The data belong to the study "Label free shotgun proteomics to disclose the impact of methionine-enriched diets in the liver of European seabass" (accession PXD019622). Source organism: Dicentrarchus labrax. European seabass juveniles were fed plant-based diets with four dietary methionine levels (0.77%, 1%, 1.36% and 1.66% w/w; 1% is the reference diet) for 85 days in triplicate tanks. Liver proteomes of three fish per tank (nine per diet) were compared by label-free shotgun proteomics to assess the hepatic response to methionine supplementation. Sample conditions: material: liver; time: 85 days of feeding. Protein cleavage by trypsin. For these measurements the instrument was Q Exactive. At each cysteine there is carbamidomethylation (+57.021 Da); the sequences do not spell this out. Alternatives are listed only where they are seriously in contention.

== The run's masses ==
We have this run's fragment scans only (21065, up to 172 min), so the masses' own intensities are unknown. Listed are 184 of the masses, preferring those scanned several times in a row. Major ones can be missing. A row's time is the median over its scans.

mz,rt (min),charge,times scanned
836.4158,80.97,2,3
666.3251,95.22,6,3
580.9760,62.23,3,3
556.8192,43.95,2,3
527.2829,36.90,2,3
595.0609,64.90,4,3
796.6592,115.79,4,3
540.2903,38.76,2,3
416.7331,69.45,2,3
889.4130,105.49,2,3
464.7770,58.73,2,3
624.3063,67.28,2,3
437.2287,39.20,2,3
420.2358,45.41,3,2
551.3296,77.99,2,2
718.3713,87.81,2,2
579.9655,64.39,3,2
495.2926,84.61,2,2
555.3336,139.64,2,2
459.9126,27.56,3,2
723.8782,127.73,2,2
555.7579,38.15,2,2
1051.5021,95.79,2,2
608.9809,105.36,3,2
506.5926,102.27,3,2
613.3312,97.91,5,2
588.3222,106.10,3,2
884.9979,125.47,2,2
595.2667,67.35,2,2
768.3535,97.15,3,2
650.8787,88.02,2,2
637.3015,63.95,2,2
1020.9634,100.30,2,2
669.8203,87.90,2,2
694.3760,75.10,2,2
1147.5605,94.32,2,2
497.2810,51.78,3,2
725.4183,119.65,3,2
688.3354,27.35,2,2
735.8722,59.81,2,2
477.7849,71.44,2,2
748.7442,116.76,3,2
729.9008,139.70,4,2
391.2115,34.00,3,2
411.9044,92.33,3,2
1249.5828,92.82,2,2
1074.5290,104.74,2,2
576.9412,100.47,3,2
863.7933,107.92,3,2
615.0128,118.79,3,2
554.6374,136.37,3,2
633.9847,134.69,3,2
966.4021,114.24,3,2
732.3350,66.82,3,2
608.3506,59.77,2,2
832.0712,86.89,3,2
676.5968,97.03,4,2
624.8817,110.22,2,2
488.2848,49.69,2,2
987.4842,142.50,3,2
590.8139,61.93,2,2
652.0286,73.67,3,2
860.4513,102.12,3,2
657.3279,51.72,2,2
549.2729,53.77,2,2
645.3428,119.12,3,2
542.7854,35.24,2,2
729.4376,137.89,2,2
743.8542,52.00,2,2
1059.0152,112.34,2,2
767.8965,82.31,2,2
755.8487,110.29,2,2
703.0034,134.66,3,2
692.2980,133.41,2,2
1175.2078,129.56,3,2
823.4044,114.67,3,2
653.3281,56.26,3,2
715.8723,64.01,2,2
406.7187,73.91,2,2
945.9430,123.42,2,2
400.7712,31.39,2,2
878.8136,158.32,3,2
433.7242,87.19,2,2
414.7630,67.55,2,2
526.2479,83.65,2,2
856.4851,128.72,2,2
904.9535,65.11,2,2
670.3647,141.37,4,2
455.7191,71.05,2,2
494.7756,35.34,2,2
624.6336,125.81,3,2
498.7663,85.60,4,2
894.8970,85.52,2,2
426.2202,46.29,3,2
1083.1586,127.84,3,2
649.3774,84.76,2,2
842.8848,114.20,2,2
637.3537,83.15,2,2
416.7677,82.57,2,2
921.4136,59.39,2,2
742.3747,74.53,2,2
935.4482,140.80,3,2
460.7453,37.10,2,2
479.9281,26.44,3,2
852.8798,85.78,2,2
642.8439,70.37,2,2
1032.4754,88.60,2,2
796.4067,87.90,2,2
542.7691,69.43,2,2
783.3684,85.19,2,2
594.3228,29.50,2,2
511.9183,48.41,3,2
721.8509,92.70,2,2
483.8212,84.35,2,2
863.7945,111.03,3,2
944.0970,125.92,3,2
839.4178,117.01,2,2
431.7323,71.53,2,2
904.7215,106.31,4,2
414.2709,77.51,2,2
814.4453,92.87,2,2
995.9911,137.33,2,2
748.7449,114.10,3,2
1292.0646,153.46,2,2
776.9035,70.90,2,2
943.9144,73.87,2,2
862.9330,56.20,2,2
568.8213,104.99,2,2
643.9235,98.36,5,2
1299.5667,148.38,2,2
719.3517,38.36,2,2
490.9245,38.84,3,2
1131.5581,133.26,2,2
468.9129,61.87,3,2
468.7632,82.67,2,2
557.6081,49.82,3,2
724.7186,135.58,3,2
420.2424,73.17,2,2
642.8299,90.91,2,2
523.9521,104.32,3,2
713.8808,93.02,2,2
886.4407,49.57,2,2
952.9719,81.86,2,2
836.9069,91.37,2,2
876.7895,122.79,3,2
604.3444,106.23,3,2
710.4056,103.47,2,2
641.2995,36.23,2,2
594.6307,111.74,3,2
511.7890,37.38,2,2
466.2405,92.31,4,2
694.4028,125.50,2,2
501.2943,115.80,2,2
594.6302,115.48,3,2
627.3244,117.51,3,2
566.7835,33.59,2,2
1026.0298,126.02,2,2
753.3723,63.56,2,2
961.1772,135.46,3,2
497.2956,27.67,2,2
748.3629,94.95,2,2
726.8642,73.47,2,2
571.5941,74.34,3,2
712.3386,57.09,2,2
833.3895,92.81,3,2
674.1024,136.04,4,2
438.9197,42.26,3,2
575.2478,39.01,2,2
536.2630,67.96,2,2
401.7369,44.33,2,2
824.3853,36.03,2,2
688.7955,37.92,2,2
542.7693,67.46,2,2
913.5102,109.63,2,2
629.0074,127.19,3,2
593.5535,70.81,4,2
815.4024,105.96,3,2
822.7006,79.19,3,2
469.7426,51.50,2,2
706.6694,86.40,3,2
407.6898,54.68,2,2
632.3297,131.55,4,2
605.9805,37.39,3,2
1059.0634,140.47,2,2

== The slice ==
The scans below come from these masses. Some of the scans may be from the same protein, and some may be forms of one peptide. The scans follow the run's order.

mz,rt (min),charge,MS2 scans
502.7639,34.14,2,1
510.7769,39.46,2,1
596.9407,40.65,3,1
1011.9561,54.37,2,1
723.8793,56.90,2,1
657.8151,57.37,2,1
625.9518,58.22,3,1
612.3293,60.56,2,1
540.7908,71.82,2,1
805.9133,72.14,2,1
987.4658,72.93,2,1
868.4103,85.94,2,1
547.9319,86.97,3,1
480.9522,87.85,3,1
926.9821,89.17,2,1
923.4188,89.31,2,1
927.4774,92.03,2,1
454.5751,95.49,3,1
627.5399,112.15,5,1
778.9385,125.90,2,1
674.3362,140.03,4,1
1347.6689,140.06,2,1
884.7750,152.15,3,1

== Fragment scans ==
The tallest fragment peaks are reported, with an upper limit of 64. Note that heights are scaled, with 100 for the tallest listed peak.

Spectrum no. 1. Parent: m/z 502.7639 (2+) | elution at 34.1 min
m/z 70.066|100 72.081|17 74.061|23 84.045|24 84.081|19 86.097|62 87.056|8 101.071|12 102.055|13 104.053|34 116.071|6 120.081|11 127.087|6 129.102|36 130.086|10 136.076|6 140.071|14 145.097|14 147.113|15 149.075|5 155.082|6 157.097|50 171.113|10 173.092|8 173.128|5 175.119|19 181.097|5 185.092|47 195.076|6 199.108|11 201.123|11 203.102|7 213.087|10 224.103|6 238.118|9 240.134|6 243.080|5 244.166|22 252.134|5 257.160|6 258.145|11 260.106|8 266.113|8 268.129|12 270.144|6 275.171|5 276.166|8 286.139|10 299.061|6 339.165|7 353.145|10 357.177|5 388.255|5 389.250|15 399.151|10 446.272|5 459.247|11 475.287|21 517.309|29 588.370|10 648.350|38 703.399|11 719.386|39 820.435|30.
Proposed sequence: SPTAMQLTR
Confidence: very high
Protein: Mitochondrial glutamate carrier 1 (slc25a22a, A0A8P4G680)
Interpreted peaks:
imm P	70.066
imm T	74.061
imm Q-17	84.045
imm L/I	86.097
imm Q	101.071
imm M	104.053
int TA-28	145.097
int TA-18	155.082
a2	157.097
int PT-28	171.113
int TA	173.092
y1	175.119
int PT-18	181.097
b2	185.092
int PT	199.108
int PTA-18	252.134
a3	258.145
int MQ	260.106
b3-18	268.129
int PTA	270.144
y2	276.166
b3	286.139
b4-18	339.165
b4	357.177
y3	389.250
y8(2+)	459.247
y4	517.309
y5	648.350
y6	719.386
y7	820.435

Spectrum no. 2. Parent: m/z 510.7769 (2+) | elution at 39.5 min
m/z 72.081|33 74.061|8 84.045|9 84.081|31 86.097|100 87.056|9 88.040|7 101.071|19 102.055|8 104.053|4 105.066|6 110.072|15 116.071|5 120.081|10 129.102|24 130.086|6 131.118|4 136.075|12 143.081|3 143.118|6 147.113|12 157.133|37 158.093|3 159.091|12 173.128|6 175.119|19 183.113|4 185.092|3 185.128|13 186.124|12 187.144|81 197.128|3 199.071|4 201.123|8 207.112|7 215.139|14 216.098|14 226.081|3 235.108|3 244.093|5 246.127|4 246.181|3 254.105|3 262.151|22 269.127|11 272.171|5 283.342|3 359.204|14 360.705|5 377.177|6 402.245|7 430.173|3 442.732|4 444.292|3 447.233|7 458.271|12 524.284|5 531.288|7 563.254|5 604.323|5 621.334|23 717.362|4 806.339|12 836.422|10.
Proposed sequence: ALSQYVSPR
Confidence: very high
Protein: Signal transducer and activator of transcription (stat1a, A0A8C4GH99)
Interpreted peaks:
imm V	72.081
imm Q-17	84.045
imm L/I	86.097
imm Q	101.071
imm Y	136.075
a2	157.133
y1-17	158.093
y1	175.119
b2	185.128
y2	272.171
y3	359.204
y4	458.271
y5	621.334
y7	836.422

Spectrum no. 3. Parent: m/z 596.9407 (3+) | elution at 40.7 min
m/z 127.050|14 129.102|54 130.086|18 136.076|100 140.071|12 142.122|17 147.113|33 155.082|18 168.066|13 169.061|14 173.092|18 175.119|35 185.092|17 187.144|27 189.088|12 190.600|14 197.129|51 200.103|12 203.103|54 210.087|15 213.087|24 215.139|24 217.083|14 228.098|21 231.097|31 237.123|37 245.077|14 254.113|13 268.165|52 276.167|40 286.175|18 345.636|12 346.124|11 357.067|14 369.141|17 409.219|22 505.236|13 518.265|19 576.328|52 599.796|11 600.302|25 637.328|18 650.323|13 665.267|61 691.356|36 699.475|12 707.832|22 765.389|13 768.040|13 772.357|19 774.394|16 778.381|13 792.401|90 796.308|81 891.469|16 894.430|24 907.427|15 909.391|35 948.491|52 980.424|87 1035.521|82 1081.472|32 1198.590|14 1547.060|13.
Proposed sequence: GSTEDTYSGVTDCIRK
Confidence: very high
Protein: Mitochondrial glutamate carrier 1 (slc25a22a, A0A8P4G680)
Interpreted peaks:
b2-18	127.050
y1-18	129.102
y1-17	130.086
imm Y	136.076
y1	147.113
b3-18	228.098
int TED	346.124
y9(2+)	518.265
y4	576.328
y10(2+)	599.796
y11(2+)	650.323
y5	691.356
y12(2+)	707.832
y13(2+)	772.357
y6-18	774.394
y6	792.401
y7	891.469
y8	948.491
y9	1035.521
y10	1198.590

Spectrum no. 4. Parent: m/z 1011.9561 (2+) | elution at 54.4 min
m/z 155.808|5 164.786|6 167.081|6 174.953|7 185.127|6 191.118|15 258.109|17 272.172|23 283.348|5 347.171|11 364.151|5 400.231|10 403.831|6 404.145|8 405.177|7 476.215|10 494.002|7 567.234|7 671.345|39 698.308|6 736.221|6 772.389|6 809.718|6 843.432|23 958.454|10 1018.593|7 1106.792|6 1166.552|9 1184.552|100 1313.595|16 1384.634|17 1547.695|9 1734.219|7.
Proposed sequence: AFQEYAEPEDATPSSPQR
Confidence: very high
Protein: Dynein light intermediate chain (A0A8P4KMQ0)
Interpreted peaks:
a2	191.118
int QE	258.109
b3	347.171
int EYA	364.151
y3	400.231
int FQE	405.177
b4	476.215
y6	671.345
y7	772.389
y8	843.432
y9	958.454
y11-18	1166.552
y11	1184.552
y12	1313.595
y13	1384.634
y14	1547.695

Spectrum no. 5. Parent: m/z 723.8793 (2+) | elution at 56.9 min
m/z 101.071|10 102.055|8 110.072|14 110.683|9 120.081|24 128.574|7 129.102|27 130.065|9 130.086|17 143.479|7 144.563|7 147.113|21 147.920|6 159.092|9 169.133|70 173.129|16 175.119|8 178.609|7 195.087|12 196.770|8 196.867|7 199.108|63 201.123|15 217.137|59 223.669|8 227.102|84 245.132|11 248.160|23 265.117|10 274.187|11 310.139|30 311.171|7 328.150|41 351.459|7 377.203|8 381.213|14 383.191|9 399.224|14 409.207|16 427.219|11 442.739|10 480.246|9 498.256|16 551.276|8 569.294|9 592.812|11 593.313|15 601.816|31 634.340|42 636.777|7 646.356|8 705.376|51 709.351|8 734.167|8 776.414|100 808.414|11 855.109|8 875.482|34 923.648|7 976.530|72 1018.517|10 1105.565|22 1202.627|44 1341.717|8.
Proposed sequence: LMPETVAAGTVETK
Confidence: very high
Protein: Mitochondrial glutamate carrier 1 (slc25a22a, A0A8P4G680)
Interpreted peaks:
imm E	102.055
y1-18	129.102
y1-17	130.086
y1	147.113
int TV-28	173.129
int PE-28	199.108
int TV	201.123
a2	217.137
int PE	227.102
b2	245.132
y2	248.160
int PET-18	310.139
int PET	328.150
y3	377.203
int PETV	427.219
int PETVA	498.256
int PETVAA	569.294
y12-18(2+)	592.812
y12-18(2+) iso1	593.313
y12(2+)	601.816
y6	634.340
y7	705.376
y8	776.414
y9	875.482
y10	976.530
y11	1105.565
y12	1202.627

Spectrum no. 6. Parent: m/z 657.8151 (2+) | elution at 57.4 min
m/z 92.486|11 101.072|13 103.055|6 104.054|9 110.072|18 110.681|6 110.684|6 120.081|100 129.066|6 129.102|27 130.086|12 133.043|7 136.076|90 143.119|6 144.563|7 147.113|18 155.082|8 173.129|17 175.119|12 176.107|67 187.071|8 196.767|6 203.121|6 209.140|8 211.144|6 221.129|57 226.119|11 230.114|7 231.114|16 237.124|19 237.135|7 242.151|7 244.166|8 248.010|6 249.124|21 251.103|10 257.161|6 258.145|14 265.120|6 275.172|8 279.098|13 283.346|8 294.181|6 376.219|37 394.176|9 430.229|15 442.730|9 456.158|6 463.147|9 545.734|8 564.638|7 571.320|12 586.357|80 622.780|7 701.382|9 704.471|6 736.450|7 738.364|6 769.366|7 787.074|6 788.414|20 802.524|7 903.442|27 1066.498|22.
Proposed sequence: FTYDSDPITQK
Confidence: very high
Protein: Signal transducer and activator of transcription (stat1a, A0A8C4GH99)
Interpreted peaks:
imm Q	101.072
imm F	120.081
y1-18	129.102
y1-17	130.086
imm Y	136.076
y1	147.113
int PI	211.144
a2	221.129
int TQ	230.114
b2-18	231.114
int TY-28	237.124
b2	249.124
int YD-28	251.103
y2-18	257.161
y2-17	258.145
int TY	265.120
y2	275.172
int YD	279.098
y3	376.219
b3-18	394.176
y5	586.357
y6	701.382
y7	788.414
y8	903.442
y9	1066.498

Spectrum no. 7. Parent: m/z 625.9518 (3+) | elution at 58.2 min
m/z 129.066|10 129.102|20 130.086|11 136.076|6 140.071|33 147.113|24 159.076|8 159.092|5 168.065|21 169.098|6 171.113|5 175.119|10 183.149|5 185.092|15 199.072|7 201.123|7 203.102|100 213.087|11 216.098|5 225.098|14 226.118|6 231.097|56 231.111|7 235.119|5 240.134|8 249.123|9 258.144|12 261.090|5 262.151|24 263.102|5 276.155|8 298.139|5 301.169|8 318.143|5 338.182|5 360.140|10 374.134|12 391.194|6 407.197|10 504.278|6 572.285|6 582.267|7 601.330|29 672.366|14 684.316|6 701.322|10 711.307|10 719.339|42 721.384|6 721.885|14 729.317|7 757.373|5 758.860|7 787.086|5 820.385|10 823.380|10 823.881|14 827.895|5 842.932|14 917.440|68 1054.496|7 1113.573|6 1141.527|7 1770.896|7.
Proposed sequence: TEEFDLSHPTPSQMEK
Confidence: very high
Protein: Tripeptidyl-peptidase 2 (tpp2, A0A8C4GJ14)
Interpreted peaks:
y1-18	129.102
y1-17	130.086
y1	147.113
int PS	185.092
int LS	201.123
a2	203.102
b2-18	213.087
int SQ	216.098
int SH	225.098
b2	231.097
int HP	235.119
y2-18	258.144
int ME	261.090
int FD	263.102
y2	276.155
int LSH	338.182
b3	360.140
y3	407.197
y6-18	701.322
y6	719.339
y13(2+)	758.860
y7	820.385
y14(2+)	823.380
y14(2+) iso1	823.881
y8	917.440
y9	1054.496
y10	1141.527

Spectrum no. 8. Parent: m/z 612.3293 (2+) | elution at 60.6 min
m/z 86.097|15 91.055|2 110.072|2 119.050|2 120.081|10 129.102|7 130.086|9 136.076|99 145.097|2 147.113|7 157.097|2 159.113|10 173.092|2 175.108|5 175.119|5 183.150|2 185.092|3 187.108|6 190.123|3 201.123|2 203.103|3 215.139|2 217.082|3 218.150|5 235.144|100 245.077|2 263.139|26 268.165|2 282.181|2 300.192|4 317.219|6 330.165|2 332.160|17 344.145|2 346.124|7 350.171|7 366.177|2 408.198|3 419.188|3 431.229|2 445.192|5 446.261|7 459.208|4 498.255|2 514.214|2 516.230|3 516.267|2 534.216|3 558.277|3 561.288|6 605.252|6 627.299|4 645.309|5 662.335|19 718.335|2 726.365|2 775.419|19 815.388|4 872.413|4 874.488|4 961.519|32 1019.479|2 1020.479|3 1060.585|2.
Proposed sequence: YVSVITDEVAK
Confidence: very high
Protein: Lectin, mannose-binding, 1 (lman1, A0A8C4H2J1)
Interpreted peaks:
imm L/I	86.097
y1-18	129.102
y1-17	130.086
imm Y	136.076
y1	147.113
int VS-28	159.113
int VS	187.108
y2-17	201.123
int IT	215.139
int TD	217.082
y2	218.150
a2	235.144
int DE	245.077
b2	263.139
y3-17	300.192
y3	317.219
int ITD	330.165
b3-18	332.160
int DEV	344.145
int TDE	346.124
b3	350.171
b4-18	431.229
int TDEV	445.192
y4	446.261
int ITDE	459.208
y5	561.288
y6-17	645.309
y6	662.335
y7	775.419
y8	874.488
y9	961.519
y10	1060.585

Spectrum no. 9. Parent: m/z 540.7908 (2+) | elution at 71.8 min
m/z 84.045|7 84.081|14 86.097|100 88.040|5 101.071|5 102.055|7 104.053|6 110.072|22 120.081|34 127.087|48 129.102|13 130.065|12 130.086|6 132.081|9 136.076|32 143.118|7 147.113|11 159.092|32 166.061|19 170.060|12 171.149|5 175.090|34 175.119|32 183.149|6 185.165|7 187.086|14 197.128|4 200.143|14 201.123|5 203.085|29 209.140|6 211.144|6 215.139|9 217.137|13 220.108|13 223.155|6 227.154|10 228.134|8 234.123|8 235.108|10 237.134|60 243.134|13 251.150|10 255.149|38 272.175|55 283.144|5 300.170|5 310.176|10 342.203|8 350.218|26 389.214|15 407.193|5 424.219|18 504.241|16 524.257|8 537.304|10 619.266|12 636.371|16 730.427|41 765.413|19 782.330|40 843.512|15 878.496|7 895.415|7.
Proposed sequence: AMIEVINYK
Confidence: very high
Protein: Tripeptidyl-peptidase 2 (tpp2, A0A8C4GJ14)
Interpreted peaks:
imm E-18	84.045
imm K-17	84.081
imm L/I	86.097
imm E	102.055
imm M	104.053
y1-18	129.102
y1-17	130.086
imm Y	136.076
y1	147.113
a2	175.090
b2	203.085
y2	310.176
int IEV	342.203
y3-17	407.193
y3	424.219
y4	537.304
y5	636.371
y6	765.413
y7	878.496
Further peaks fit a co-eluting peptide: WIYDDVDR [z=2] - y1 175.119, b2 300.170, y3 389.214, y4 504.241, y5 619.266, y6 782.330, y7 895.415

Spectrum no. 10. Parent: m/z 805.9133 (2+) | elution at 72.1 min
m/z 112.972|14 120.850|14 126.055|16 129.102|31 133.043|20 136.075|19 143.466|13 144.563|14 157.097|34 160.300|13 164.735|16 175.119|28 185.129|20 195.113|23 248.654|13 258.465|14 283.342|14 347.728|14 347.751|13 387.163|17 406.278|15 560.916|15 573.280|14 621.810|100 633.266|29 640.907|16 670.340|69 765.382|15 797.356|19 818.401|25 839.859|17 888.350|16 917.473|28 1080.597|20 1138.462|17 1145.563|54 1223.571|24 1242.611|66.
Proposed sequence: LASPPPMVEGEGLASR
Confidence: high
Protein: Ankyrin-3 (ANK3, E6ZHZ4)
Interpreted peaks:
y1	175.119
b2	185.129
int PP	195.113
y11(2+)	573.280
y12(2+)	621.810
y13(2+)	670.340
y8	818.401
y9	917.473
y11	1145.563
y12	1242.611

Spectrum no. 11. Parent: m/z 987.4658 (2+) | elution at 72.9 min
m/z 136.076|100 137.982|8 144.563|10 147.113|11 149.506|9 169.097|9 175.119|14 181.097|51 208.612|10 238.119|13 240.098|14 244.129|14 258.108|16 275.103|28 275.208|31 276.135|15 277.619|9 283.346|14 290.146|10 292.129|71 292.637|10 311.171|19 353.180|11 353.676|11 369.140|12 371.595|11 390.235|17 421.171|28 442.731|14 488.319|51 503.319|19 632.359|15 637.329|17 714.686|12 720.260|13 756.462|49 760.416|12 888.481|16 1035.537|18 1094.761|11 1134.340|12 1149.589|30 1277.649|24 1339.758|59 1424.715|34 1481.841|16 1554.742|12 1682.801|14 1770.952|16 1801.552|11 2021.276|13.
Proposed sequence: YQEEFQNFQQELDKK
Confidence: very high
Protein: Lectin, mannose-binding, 1 (lman1, A0A8C4H2J1)
Interpreted peaks:
imm Y	136.076
y1	147.113
int QE-18	240.098
int DK	244.129
int QE	258.108
b2-17	275.103
y2	275.208
int FQ	276.135
b2	292.129
y3	390.235
b3	421.171
y4	503.319
y5	632.359
y6	760.416
y7	888.481
y8	1035.537
y9	1149.589
y10	1277.649
y11	1424.715
y13	1682.801

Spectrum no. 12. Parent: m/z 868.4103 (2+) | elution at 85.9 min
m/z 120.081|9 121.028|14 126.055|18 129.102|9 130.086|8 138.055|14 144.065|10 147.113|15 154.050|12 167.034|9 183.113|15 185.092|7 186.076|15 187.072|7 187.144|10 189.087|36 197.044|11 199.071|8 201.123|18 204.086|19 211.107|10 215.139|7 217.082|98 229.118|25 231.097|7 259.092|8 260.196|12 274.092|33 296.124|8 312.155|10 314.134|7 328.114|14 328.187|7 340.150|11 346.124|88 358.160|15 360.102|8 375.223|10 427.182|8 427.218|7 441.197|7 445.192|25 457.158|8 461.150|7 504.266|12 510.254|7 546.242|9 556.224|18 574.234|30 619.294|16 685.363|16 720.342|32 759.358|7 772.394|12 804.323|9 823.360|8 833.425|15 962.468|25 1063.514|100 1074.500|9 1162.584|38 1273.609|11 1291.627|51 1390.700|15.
Proposed sequence: SEEVEVTELTDEDLK
Confidence: very high
Protein: Thymopoietin b (tmpob, A0A8C4IPR0)
Interpreted peaks:
y1-18	129.102
y1-17	130.086
y1	147.113
int VT-18	183.113
int LT-28	187.144
a2	189.087
b2-18	199.071
int VT	201.123
int EV-18	211.107
int LT	215.139
b2	217.082
int EV	229.118
int TE	231.097
int EE	259.092
y2	260.196
b3-18	328.114
int VEV	328.187
int EEV-18	340.150
b3	346.124
int EEV	358.160
int DED	360.102
y3	375.223
b4-18	427.182
b4	445.192
int TDED	461.150
y4	504.266
a5	546.242
b5-18	556.224
b5	574.234
y5	619.294
y6	720.342
y7	833.425
y8	962.468
y9	1063.514
y10	1162.584
y11-18	1273.609
y11	1291.627
y12	1390.700

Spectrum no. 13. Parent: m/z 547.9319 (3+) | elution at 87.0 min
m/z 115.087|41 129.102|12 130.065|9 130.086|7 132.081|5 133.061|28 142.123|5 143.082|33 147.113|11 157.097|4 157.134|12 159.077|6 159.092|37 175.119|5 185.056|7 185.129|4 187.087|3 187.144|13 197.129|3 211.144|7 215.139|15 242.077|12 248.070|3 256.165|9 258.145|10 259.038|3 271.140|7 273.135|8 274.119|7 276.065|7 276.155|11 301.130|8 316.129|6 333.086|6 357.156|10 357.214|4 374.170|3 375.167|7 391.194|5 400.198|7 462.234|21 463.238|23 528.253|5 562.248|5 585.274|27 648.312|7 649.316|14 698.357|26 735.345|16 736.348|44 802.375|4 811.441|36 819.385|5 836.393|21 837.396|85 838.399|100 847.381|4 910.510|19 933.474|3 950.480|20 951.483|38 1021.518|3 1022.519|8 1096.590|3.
Proposed sequence: DCGVNWVILGHSER
Confidence: very high
Protein: Triosephosphate isomerase (tpi1b, A0A8C4EEL3)
Interpreted peaks:
imm W	159.092
y1	175.119
a2	248.070
b2	276.065
b3	333.086
y3-17	374.170
y3	391.194
y4	528.253
y5	585.274
y6	698.357
y7	811.441
y8	910.510
y9	1096.590

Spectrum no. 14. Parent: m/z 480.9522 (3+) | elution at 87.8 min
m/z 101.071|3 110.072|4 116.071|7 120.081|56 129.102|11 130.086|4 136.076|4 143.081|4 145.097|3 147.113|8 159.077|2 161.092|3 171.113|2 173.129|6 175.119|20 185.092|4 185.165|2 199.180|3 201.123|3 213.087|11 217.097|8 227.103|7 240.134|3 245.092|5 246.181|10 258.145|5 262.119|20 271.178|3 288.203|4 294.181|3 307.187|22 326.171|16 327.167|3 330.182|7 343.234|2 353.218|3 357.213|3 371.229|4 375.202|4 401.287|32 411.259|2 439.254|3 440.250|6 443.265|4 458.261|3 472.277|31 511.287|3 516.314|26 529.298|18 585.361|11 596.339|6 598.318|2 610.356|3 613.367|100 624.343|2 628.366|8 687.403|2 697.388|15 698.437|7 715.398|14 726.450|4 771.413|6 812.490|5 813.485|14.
Proposed sequence: KELSAVSLPDIIR
Confidence: very high
Protein: Signal transducer and activator of transcription (stat1a, A0A8C4GH99)
Interpreted peaks:
int SA	159.077
int AV	171.113
int LS-28	173.129
y1	175.119
int PD-28	185.092
int LS	201.123
int PD	213.087
b2-18	240.134
b2	258.145
y2-17	271.178
y2	288.203
y5(2+)	307.187
int LPD	326.171
a3	343.234
b3-18	353.218
b3	371.229
y3	401.287
int LPDI	439.254
b4-18	440.250
b4	458.261
b5-18	511.287
y4	516.314
b5	529.298
y5-17	596.339
b6-18	610.356
y5	613.367
b6	628.366
a7	687.403
b7-18	697.388
b7	715.398
y6	726.450
y7	813.485

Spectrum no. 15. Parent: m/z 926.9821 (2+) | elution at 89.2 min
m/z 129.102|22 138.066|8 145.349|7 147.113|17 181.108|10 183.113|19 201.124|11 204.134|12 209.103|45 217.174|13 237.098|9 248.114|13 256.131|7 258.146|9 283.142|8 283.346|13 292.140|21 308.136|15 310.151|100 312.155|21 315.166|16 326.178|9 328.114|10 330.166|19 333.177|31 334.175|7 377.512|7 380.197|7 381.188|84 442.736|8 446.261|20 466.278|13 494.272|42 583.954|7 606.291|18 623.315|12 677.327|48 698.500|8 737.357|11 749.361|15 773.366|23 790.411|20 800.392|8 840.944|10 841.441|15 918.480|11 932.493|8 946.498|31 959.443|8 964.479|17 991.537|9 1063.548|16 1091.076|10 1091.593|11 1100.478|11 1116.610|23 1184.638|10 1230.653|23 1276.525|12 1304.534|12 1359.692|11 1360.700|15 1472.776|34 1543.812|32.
Proposed sequence: TAHALENGLGVIACIGEK
Confidence: very high
Protein: Triosephosphate isomerase (tpi1b, A0A8C4EEL3)
Interpreted peaks:
y1-18	129.102
y1	147.113
int AH-28	181.108
int AH	209.103
y2-18	258.146
b3-18	292.140
b3	310.151
y3-18	315.166
y3	333.177
b4	381.188
y4	446.261
a5	466.278
b5	494.272
y5	606.291
b6	623.315
y6	677.327
b7	737.357
y7	790.411
y16(2+)	840.944
y16(2+) iso1	841.441
y9	946.498
b10	964.479
b11	1063.548
y11	1116.610
y12	1230.653
y13	1359.692
y13 iso1	1360.700
y14	1472.776
y15	1543.812

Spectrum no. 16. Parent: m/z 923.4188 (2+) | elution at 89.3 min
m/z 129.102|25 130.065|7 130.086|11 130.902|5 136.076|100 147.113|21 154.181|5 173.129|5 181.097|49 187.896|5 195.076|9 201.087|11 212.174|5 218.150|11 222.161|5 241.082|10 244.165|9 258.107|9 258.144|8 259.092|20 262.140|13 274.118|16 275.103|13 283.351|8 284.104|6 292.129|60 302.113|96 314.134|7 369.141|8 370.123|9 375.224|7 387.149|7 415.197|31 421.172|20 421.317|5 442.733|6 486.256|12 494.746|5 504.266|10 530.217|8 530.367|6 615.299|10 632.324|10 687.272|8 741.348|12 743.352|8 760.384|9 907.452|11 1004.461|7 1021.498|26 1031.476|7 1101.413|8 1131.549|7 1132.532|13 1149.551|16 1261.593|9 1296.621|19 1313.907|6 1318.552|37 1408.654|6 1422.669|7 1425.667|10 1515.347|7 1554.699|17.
Against scan 11, this peptide measures about 128.09 Da lighter. Recurring here: scan 11's b2, b3 and y1. Shifted by that mass: that scan's y3 to 262.140 (y2 here), y4 to 375.224 (y3 here), y5 to 504.266 (y4 here), y6 to 632.324 (y5 here), y7 to 760.384 (y6 here).
Proposed sequence: YQEEFQNFQQELDK
Confidence: very high
Protein: Lectin, mannose-binding, 1 (lman1, A0A8C4H2J1)
Interpreted peaks:
y1-18	129.102
y1-17	130.086
imm Y	136.076
y1	147.113
int EE-18	241.082
int QE	258.107
int EE	259.092
y2	262.140
b2-18	274.118
b2-17	275.103
b2	292.129
int QEE-18	369.141
y3	375.224
int QEE	387.149
b3	421.172
y4-18	486.256
y4	504.266
y5-17	615.299
y5	632.324
y6-17	743.352
y6	760.384
y7	907.452
y8-17	1004.461
y8	1021.498
y9-18	1131.549
y9-17	1132.532
y9	1149.551
y10	1296.621
y11	1425.667
y12	1554.699

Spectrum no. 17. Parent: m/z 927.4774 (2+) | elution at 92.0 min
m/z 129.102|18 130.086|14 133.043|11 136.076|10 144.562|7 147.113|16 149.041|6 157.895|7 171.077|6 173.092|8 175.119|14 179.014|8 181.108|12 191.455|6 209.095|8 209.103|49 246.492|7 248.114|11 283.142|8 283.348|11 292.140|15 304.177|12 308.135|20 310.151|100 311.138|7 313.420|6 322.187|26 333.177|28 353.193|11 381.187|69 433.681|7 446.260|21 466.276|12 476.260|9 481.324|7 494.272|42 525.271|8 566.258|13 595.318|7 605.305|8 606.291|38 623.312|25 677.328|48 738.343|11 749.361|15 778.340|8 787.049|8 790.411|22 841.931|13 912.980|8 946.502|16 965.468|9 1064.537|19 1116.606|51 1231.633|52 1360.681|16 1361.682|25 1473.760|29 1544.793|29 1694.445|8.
Relative to scan 15, this peptide measures about 0.99 Da heavier. The peaks in common include that scan's y1, y3, y4, y5, y6, y7, y9 and y11. Moved by the same mass: that scan's b7 to 738.343, b10 to 965.468, b11 to 1064.537, y12 to 1231.633, y13 to 1360.681.
Proposed sequence: TAHALEN[Deamidated]GLGVIACIGEK
Confidence: very high
Protein: Triosephosphate isomerase (tpi1b, A0A8C4EEL3)
Interpreted peaks:
y1-18	129.102
y1-17	130.086
imm C(cam)	133.043
y1	147.113
b2	173.092
int AH-28	181.108
int AH	209.103
b3-18	292.140
b3	310.151
int HAL	322.187
y3	333.177
a4	353.193
b4	381.187
y4	446.260
a5	466.276
b5-18	476.260
b5	494.272
a6	595.318
b6-18	605.305
y5	606.291
b6	623.312
y6	677.328
b7	738.343
b8-17	778.340
y7	790.411
y9	946.502
b10	965.468
b11	1064.537
y11	1116.606
y12	1231.633
y13	1360.681
y13 iso1	1361.682
y14	1473.760
y15	1544.793

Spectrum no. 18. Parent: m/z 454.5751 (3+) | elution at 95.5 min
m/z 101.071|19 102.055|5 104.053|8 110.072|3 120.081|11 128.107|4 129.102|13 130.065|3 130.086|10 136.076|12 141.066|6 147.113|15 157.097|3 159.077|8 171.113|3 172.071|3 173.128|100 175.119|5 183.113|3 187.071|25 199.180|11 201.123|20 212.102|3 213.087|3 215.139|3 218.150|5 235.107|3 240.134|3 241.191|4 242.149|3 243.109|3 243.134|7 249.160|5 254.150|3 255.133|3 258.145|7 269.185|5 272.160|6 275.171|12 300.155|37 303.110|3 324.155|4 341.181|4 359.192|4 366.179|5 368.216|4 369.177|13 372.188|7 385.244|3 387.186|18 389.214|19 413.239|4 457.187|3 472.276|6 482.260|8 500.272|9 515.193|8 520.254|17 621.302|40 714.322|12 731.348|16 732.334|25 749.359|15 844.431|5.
Proposed sequence: SLGELIQTMNGAK
Confidence: very high
Protein: Triosephosphate isomerase (tpi1b, A0A8C4EEL3)
Interpreted peaks:
imm Q	101.071
imm E	102.055
imm M	104.053
y1-18	129.102
y1-17	130.086
y1	147.113
int GE-28	159.077
int LG	171.113
int NG	172.071
a2	173.128
b2-18	183.113
int GE	187.071
b2	201.123
int EL-28	215.139
y2	218.150
b3-18	240.134
int IQ	242.149
int NGA	243.109
int EL	243.134
b3	258.145
y3	275.171
int LGE	300.155
int MNG	303.110
a4	359.192
y7-18(2+)	366.179
b4-18	369.177
y4-17	372.188
b4	387.186
y4	389.214
int LGEL	413.239
a5	472.276
b5-18	482.260
b5	500.272
y5	520.254
y6	621.302
y7-18	731.348
y7-17	732.334
y7	749.359
y8-18	844.431

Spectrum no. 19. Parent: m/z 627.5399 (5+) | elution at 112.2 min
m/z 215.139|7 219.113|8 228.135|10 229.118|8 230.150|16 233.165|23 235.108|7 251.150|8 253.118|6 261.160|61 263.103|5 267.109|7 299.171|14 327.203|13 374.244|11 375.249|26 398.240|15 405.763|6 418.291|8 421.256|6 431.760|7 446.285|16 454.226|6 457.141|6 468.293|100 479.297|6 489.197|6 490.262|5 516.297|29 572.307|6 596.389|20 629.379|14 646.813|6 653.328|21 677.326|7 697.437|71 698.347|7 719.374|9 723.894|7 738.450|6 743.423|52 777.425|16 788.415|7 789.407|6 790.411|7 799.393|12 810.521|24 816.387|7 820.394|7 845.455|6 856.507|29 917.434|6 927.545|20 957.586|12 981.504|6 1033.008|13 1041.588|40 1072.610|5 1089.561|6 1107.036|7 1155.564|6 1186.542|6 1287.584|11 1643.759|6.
Proposed sequence: IGILHENITTVRPEDPFEDFITKPPVR
Confidence: high
Protein: Dynein light intermediate chain (A0A8P4KMQ0)
Interpreted peaks:
int TKP	327.203
y7(2+)	405.763
int GILH	421.256
y4	468.293
y8(2+)	479.297
int EDPF	489.197
y5	596.389
y6	697.437
b7	777.425
y7	810.521
y8	957.586
y9	1072.610

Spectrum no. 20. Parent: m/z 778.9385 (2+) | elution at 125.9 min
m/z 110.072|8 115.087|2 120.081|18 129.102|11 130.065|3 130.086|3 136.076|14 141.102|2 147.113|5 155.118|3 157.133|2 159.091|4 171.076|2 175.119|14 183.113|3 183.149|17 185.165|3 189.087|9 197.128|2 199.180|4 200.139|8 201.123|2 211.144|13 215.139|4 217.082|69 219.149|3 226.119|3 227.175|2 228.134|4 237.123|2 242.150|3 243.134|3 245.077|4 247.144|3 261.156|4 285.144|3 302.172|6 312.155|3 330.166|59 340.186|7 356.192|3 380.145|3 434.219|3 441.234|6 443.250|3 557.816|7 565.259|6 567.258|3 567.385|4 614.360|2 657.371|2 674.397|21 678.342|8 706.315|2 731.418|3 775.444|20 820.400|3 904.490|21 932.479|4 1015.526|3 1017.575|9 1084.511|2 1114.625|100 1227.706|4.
Proposed sequence: SEILPLETPAFAIR
Confidence: very high
Protein: GMP synthase [glutamine-hydrolyzing] (gmps, A0A8P4JWJ9)
Interpreted peaks:
imm F	120.081
y1	175.119
int LP-28	183.149
a2	189.087
int IL-28	199.180
int LP	211.144
int EI-28	215.139
b2	217.082
int IL	227.175
int EI	243.134
a3	302.172
b3-18	312.155
b3	330.166
int PLE	340.186
int PLET	441.234
b4	443.250
y10(2+)	557.816
y11(2+)	614.360
y6-17	657.371
y6	674.397
y7	775.444
y8	904.490
y9	1017.575
y10	1114.625
y11	1227.706

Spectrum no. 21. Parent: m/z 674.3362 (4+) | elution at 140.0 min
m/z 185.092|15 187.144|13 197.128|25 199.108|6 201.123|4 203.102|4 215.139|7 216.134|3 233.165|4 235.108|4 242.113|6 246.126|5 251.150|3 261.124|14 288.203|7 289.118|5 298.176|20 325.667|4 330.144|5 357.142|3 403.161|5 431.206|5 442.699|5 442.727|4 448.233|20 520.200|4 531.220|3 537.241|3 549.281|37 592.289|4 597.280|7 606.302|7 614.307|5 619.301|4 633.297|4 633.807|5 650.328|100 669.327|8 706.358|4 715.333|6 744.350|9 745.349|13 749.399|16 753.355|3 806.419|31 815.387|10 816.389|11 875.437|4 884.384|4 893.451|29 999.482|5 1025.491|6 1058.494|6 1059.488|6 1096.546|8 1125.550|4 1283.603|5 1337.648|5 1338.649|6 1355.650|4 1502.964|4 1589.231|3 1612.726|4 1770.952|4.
Proposed sequence: LTTPSYGDLNHLVSATMSGVTTCLR
Confidence: high
Protein: Tubulin beta chain (tubb2b, A0A8P4FVI1)
Interpreted peaks:
int PS	185.092
a2	187.144
b2-18	197.128
int TP	199.108
int VT	201.123
int TT	203.102
b2	215.139
int HL	251.150
y2	288.203
b3-18	298.176
y5(2+)	325.667
y3-17	431.206
y3	448.233
int PSYGD	520.200
y4	549.281
y5-17	633.297
y5	650.328
b13(2+)	706.358
y6	749.399
y7	806.419
y8-18	875.437
y8	893.451
y12	1283.603

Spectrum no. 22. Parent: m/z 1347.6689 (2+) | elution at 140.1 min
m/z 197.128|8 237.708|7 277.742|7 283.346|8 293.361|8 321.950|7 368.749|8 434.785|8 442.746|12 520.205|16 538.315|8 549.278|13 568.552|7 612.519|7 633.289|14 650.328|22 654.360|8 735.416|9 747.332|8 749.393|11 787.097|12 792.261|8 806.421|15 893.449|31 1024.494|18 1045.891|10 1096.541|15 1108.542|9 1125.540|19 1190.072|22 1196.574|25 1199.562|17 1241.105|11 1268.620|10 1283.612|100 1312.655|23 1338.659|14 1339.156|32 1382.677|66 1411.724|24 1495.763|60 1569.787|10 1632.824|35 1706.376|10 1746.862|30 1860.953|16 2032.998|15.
Same neutral mass as scan 21, at another charge and at about the same time. Recurring here: scan 21's y4, y5, y6, y7, y8 and y12.
Proposed sequence: LTTPSYGDLNHLVSATMSGVTTCLR
Confidence: very high
Protein: Tubulin beta chain (tubb2b, A0A8P4FVI1)
Interpreted peaks:
b2-18	197.128
int PSYGD	520.205
y4	549.278
int PSYGDL	633.289
y5	650.328
y6	749.393
y7	806.421
y8	893.449
y9	1024.494
y10	1125.540
y22(2+)	1190.072
y11	1196.574
b11	1199.562
y12	1283.612
b12	1312.655
precursor-18(2+)	1338.659
precursor-17(2+)	1339.156
y13	1382.677
b13	1411.724
y14	1495.763
b15	1569.787
y15	1632.824
y16	1746.862

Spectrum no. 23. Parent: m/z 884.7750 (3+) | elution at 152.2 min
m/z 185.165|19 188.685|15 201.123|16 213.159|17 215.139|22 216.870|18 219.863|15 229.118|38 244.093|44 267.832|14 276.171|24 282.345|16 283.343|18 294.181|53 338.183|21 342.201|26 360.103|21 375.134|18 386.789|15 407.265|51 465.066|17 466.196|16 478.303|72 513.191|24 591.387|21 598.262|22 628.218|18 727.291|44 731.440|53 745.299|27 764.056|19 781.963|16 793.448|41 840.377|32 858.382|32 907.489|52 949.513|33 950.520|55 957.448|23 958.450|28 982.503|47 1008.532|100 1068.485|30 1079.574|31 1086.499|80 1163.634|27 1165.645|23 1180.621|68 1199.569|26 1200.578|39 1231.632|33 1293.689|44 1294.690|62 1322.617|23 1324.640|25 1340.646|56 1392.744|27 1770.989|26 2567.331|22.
Proposed sequence: GAGTDEDVLVEILCTATNSDIALFK
Confidence: very high
Protein: Annexin (anxa13, A0A8P4GHC2)
Interpreted peaks:
int VL-28	185.165
int VE-28	201.123
int VL	213.159
int VE	229.118
y2-18	276.171
y2	294.181
int LVE	342.201
int DED	360.103
y3	407.265
y4	478.303
b6-18	513.191
y5	591.387
b7-18	628.218
b8-18	727.291
b8	745.299
y7	793.448
b9-18	840.377
b9	858.382
y8	907.489
b10	957.448
y9	1008.532
b11-18	1068.485
y10	1079.574
b11	1086.499
y11	1180.621
b12	1199.569
y12	1340.646

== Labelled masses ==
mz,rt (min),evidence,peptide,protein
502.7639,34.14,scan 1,SPTAMQLTR,slc25a22a
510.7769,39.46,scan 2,ALSQYVSPR,stat1a
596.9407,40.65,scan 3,GSTEDTYSGVTDCIRK,slc25a22a
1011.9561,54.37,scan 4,AFQEYAEPEDATPSSPQR,Dynein light intermediate chain (A0A8P4KMQ0)
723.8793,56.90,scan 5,LMPETVAAGTVETK,slc25a22a
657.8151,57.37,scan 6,FTYDSDPITQK,stat1a
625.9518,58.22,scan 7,TEEFDLSHPTPSQMEK,tpp2
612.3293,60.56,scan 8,YVSVITDEVAK,lman1
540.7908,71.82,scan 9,AMIEVINYK,tpp2
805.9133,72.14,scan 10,LASPPPMVEGEGLASR,ANK3
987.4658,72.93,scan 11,YQEEFQNFQQELDKK,lman1
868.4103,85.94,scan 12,SEEVEVTELTDEDLK,tmpob
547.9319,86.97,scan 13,DCGVNWVILGHSER,tpi1b
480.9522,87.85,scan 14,KELSAVSLPDIIR,stat1a
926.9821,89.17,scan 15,TAHALENGLGVIACIGEK,tpi1b
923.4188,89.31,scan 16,YQEEFQNFQQELDK,lman1
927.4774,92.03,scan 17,TAHALEN[Deamidated]GLGVIACIGEK,tpi1b
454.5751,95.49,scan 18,SLGELIQTMNGAK,tpi1b
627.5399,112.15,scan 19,IGILHENITTVRPEDPFEDFITKPPVR,Dynein light intermediate chain (A0A8P4KMQ0)
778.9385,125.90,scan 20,SEILPLETPAFAIR,gmps
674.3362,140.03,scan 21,LTTPSYGDLNHLVSATMSGVTTCLR,tubb2b
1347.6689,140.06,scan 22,LTTPSYGDLNHLVSATMSGVTTCLR,tubb2b
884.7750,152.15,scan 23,GAGTDEDVLVEILCTATNSDIALFK,anxa13

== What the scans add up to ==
- Scans 1, 3 and 5: 3 peptides of Mitochondrial glutamate carrier 1 (slc25a22a, A0A8P4G680). These scans cover residues 159-181 and 265-280 of its 329 residues.
- Scans 2, 6 and 14: 3 peptides of Signal transducer and activator of transcription (stat1a, A0A8C4GH99). These scans cover residues 285-295, 638-650 and 732-740 of its 778 residues.
- Scans 4 and 19: 2 peptides of Dynein light intermediate chain (A0A8P4KMQ0). These scans cover residues 173-190 and 311-337 of its 518 residues.
- Scans 7 and 9: 2 peptides of Tripeptidyl-peptidase 2 (tpp2, A0A8C4GJ14). These scans cover residues 153-168 and 313-321 of its 1297 residues.
- Scans 8, 11 and 16: 3 peptides of Lectin, mannose-binding, 1 (lman1, A0A8C4H2J1). These scans cover residues 285-299 and 358-368 of its 527 residues.
- Scans 13, 15, 17 and 18: 3 peptides of Triosephosphate isomerase (tpi1b, A0A8C4EEL3). These scans cover residues 19-31, 84-97 and 112-129 of its 247 residues.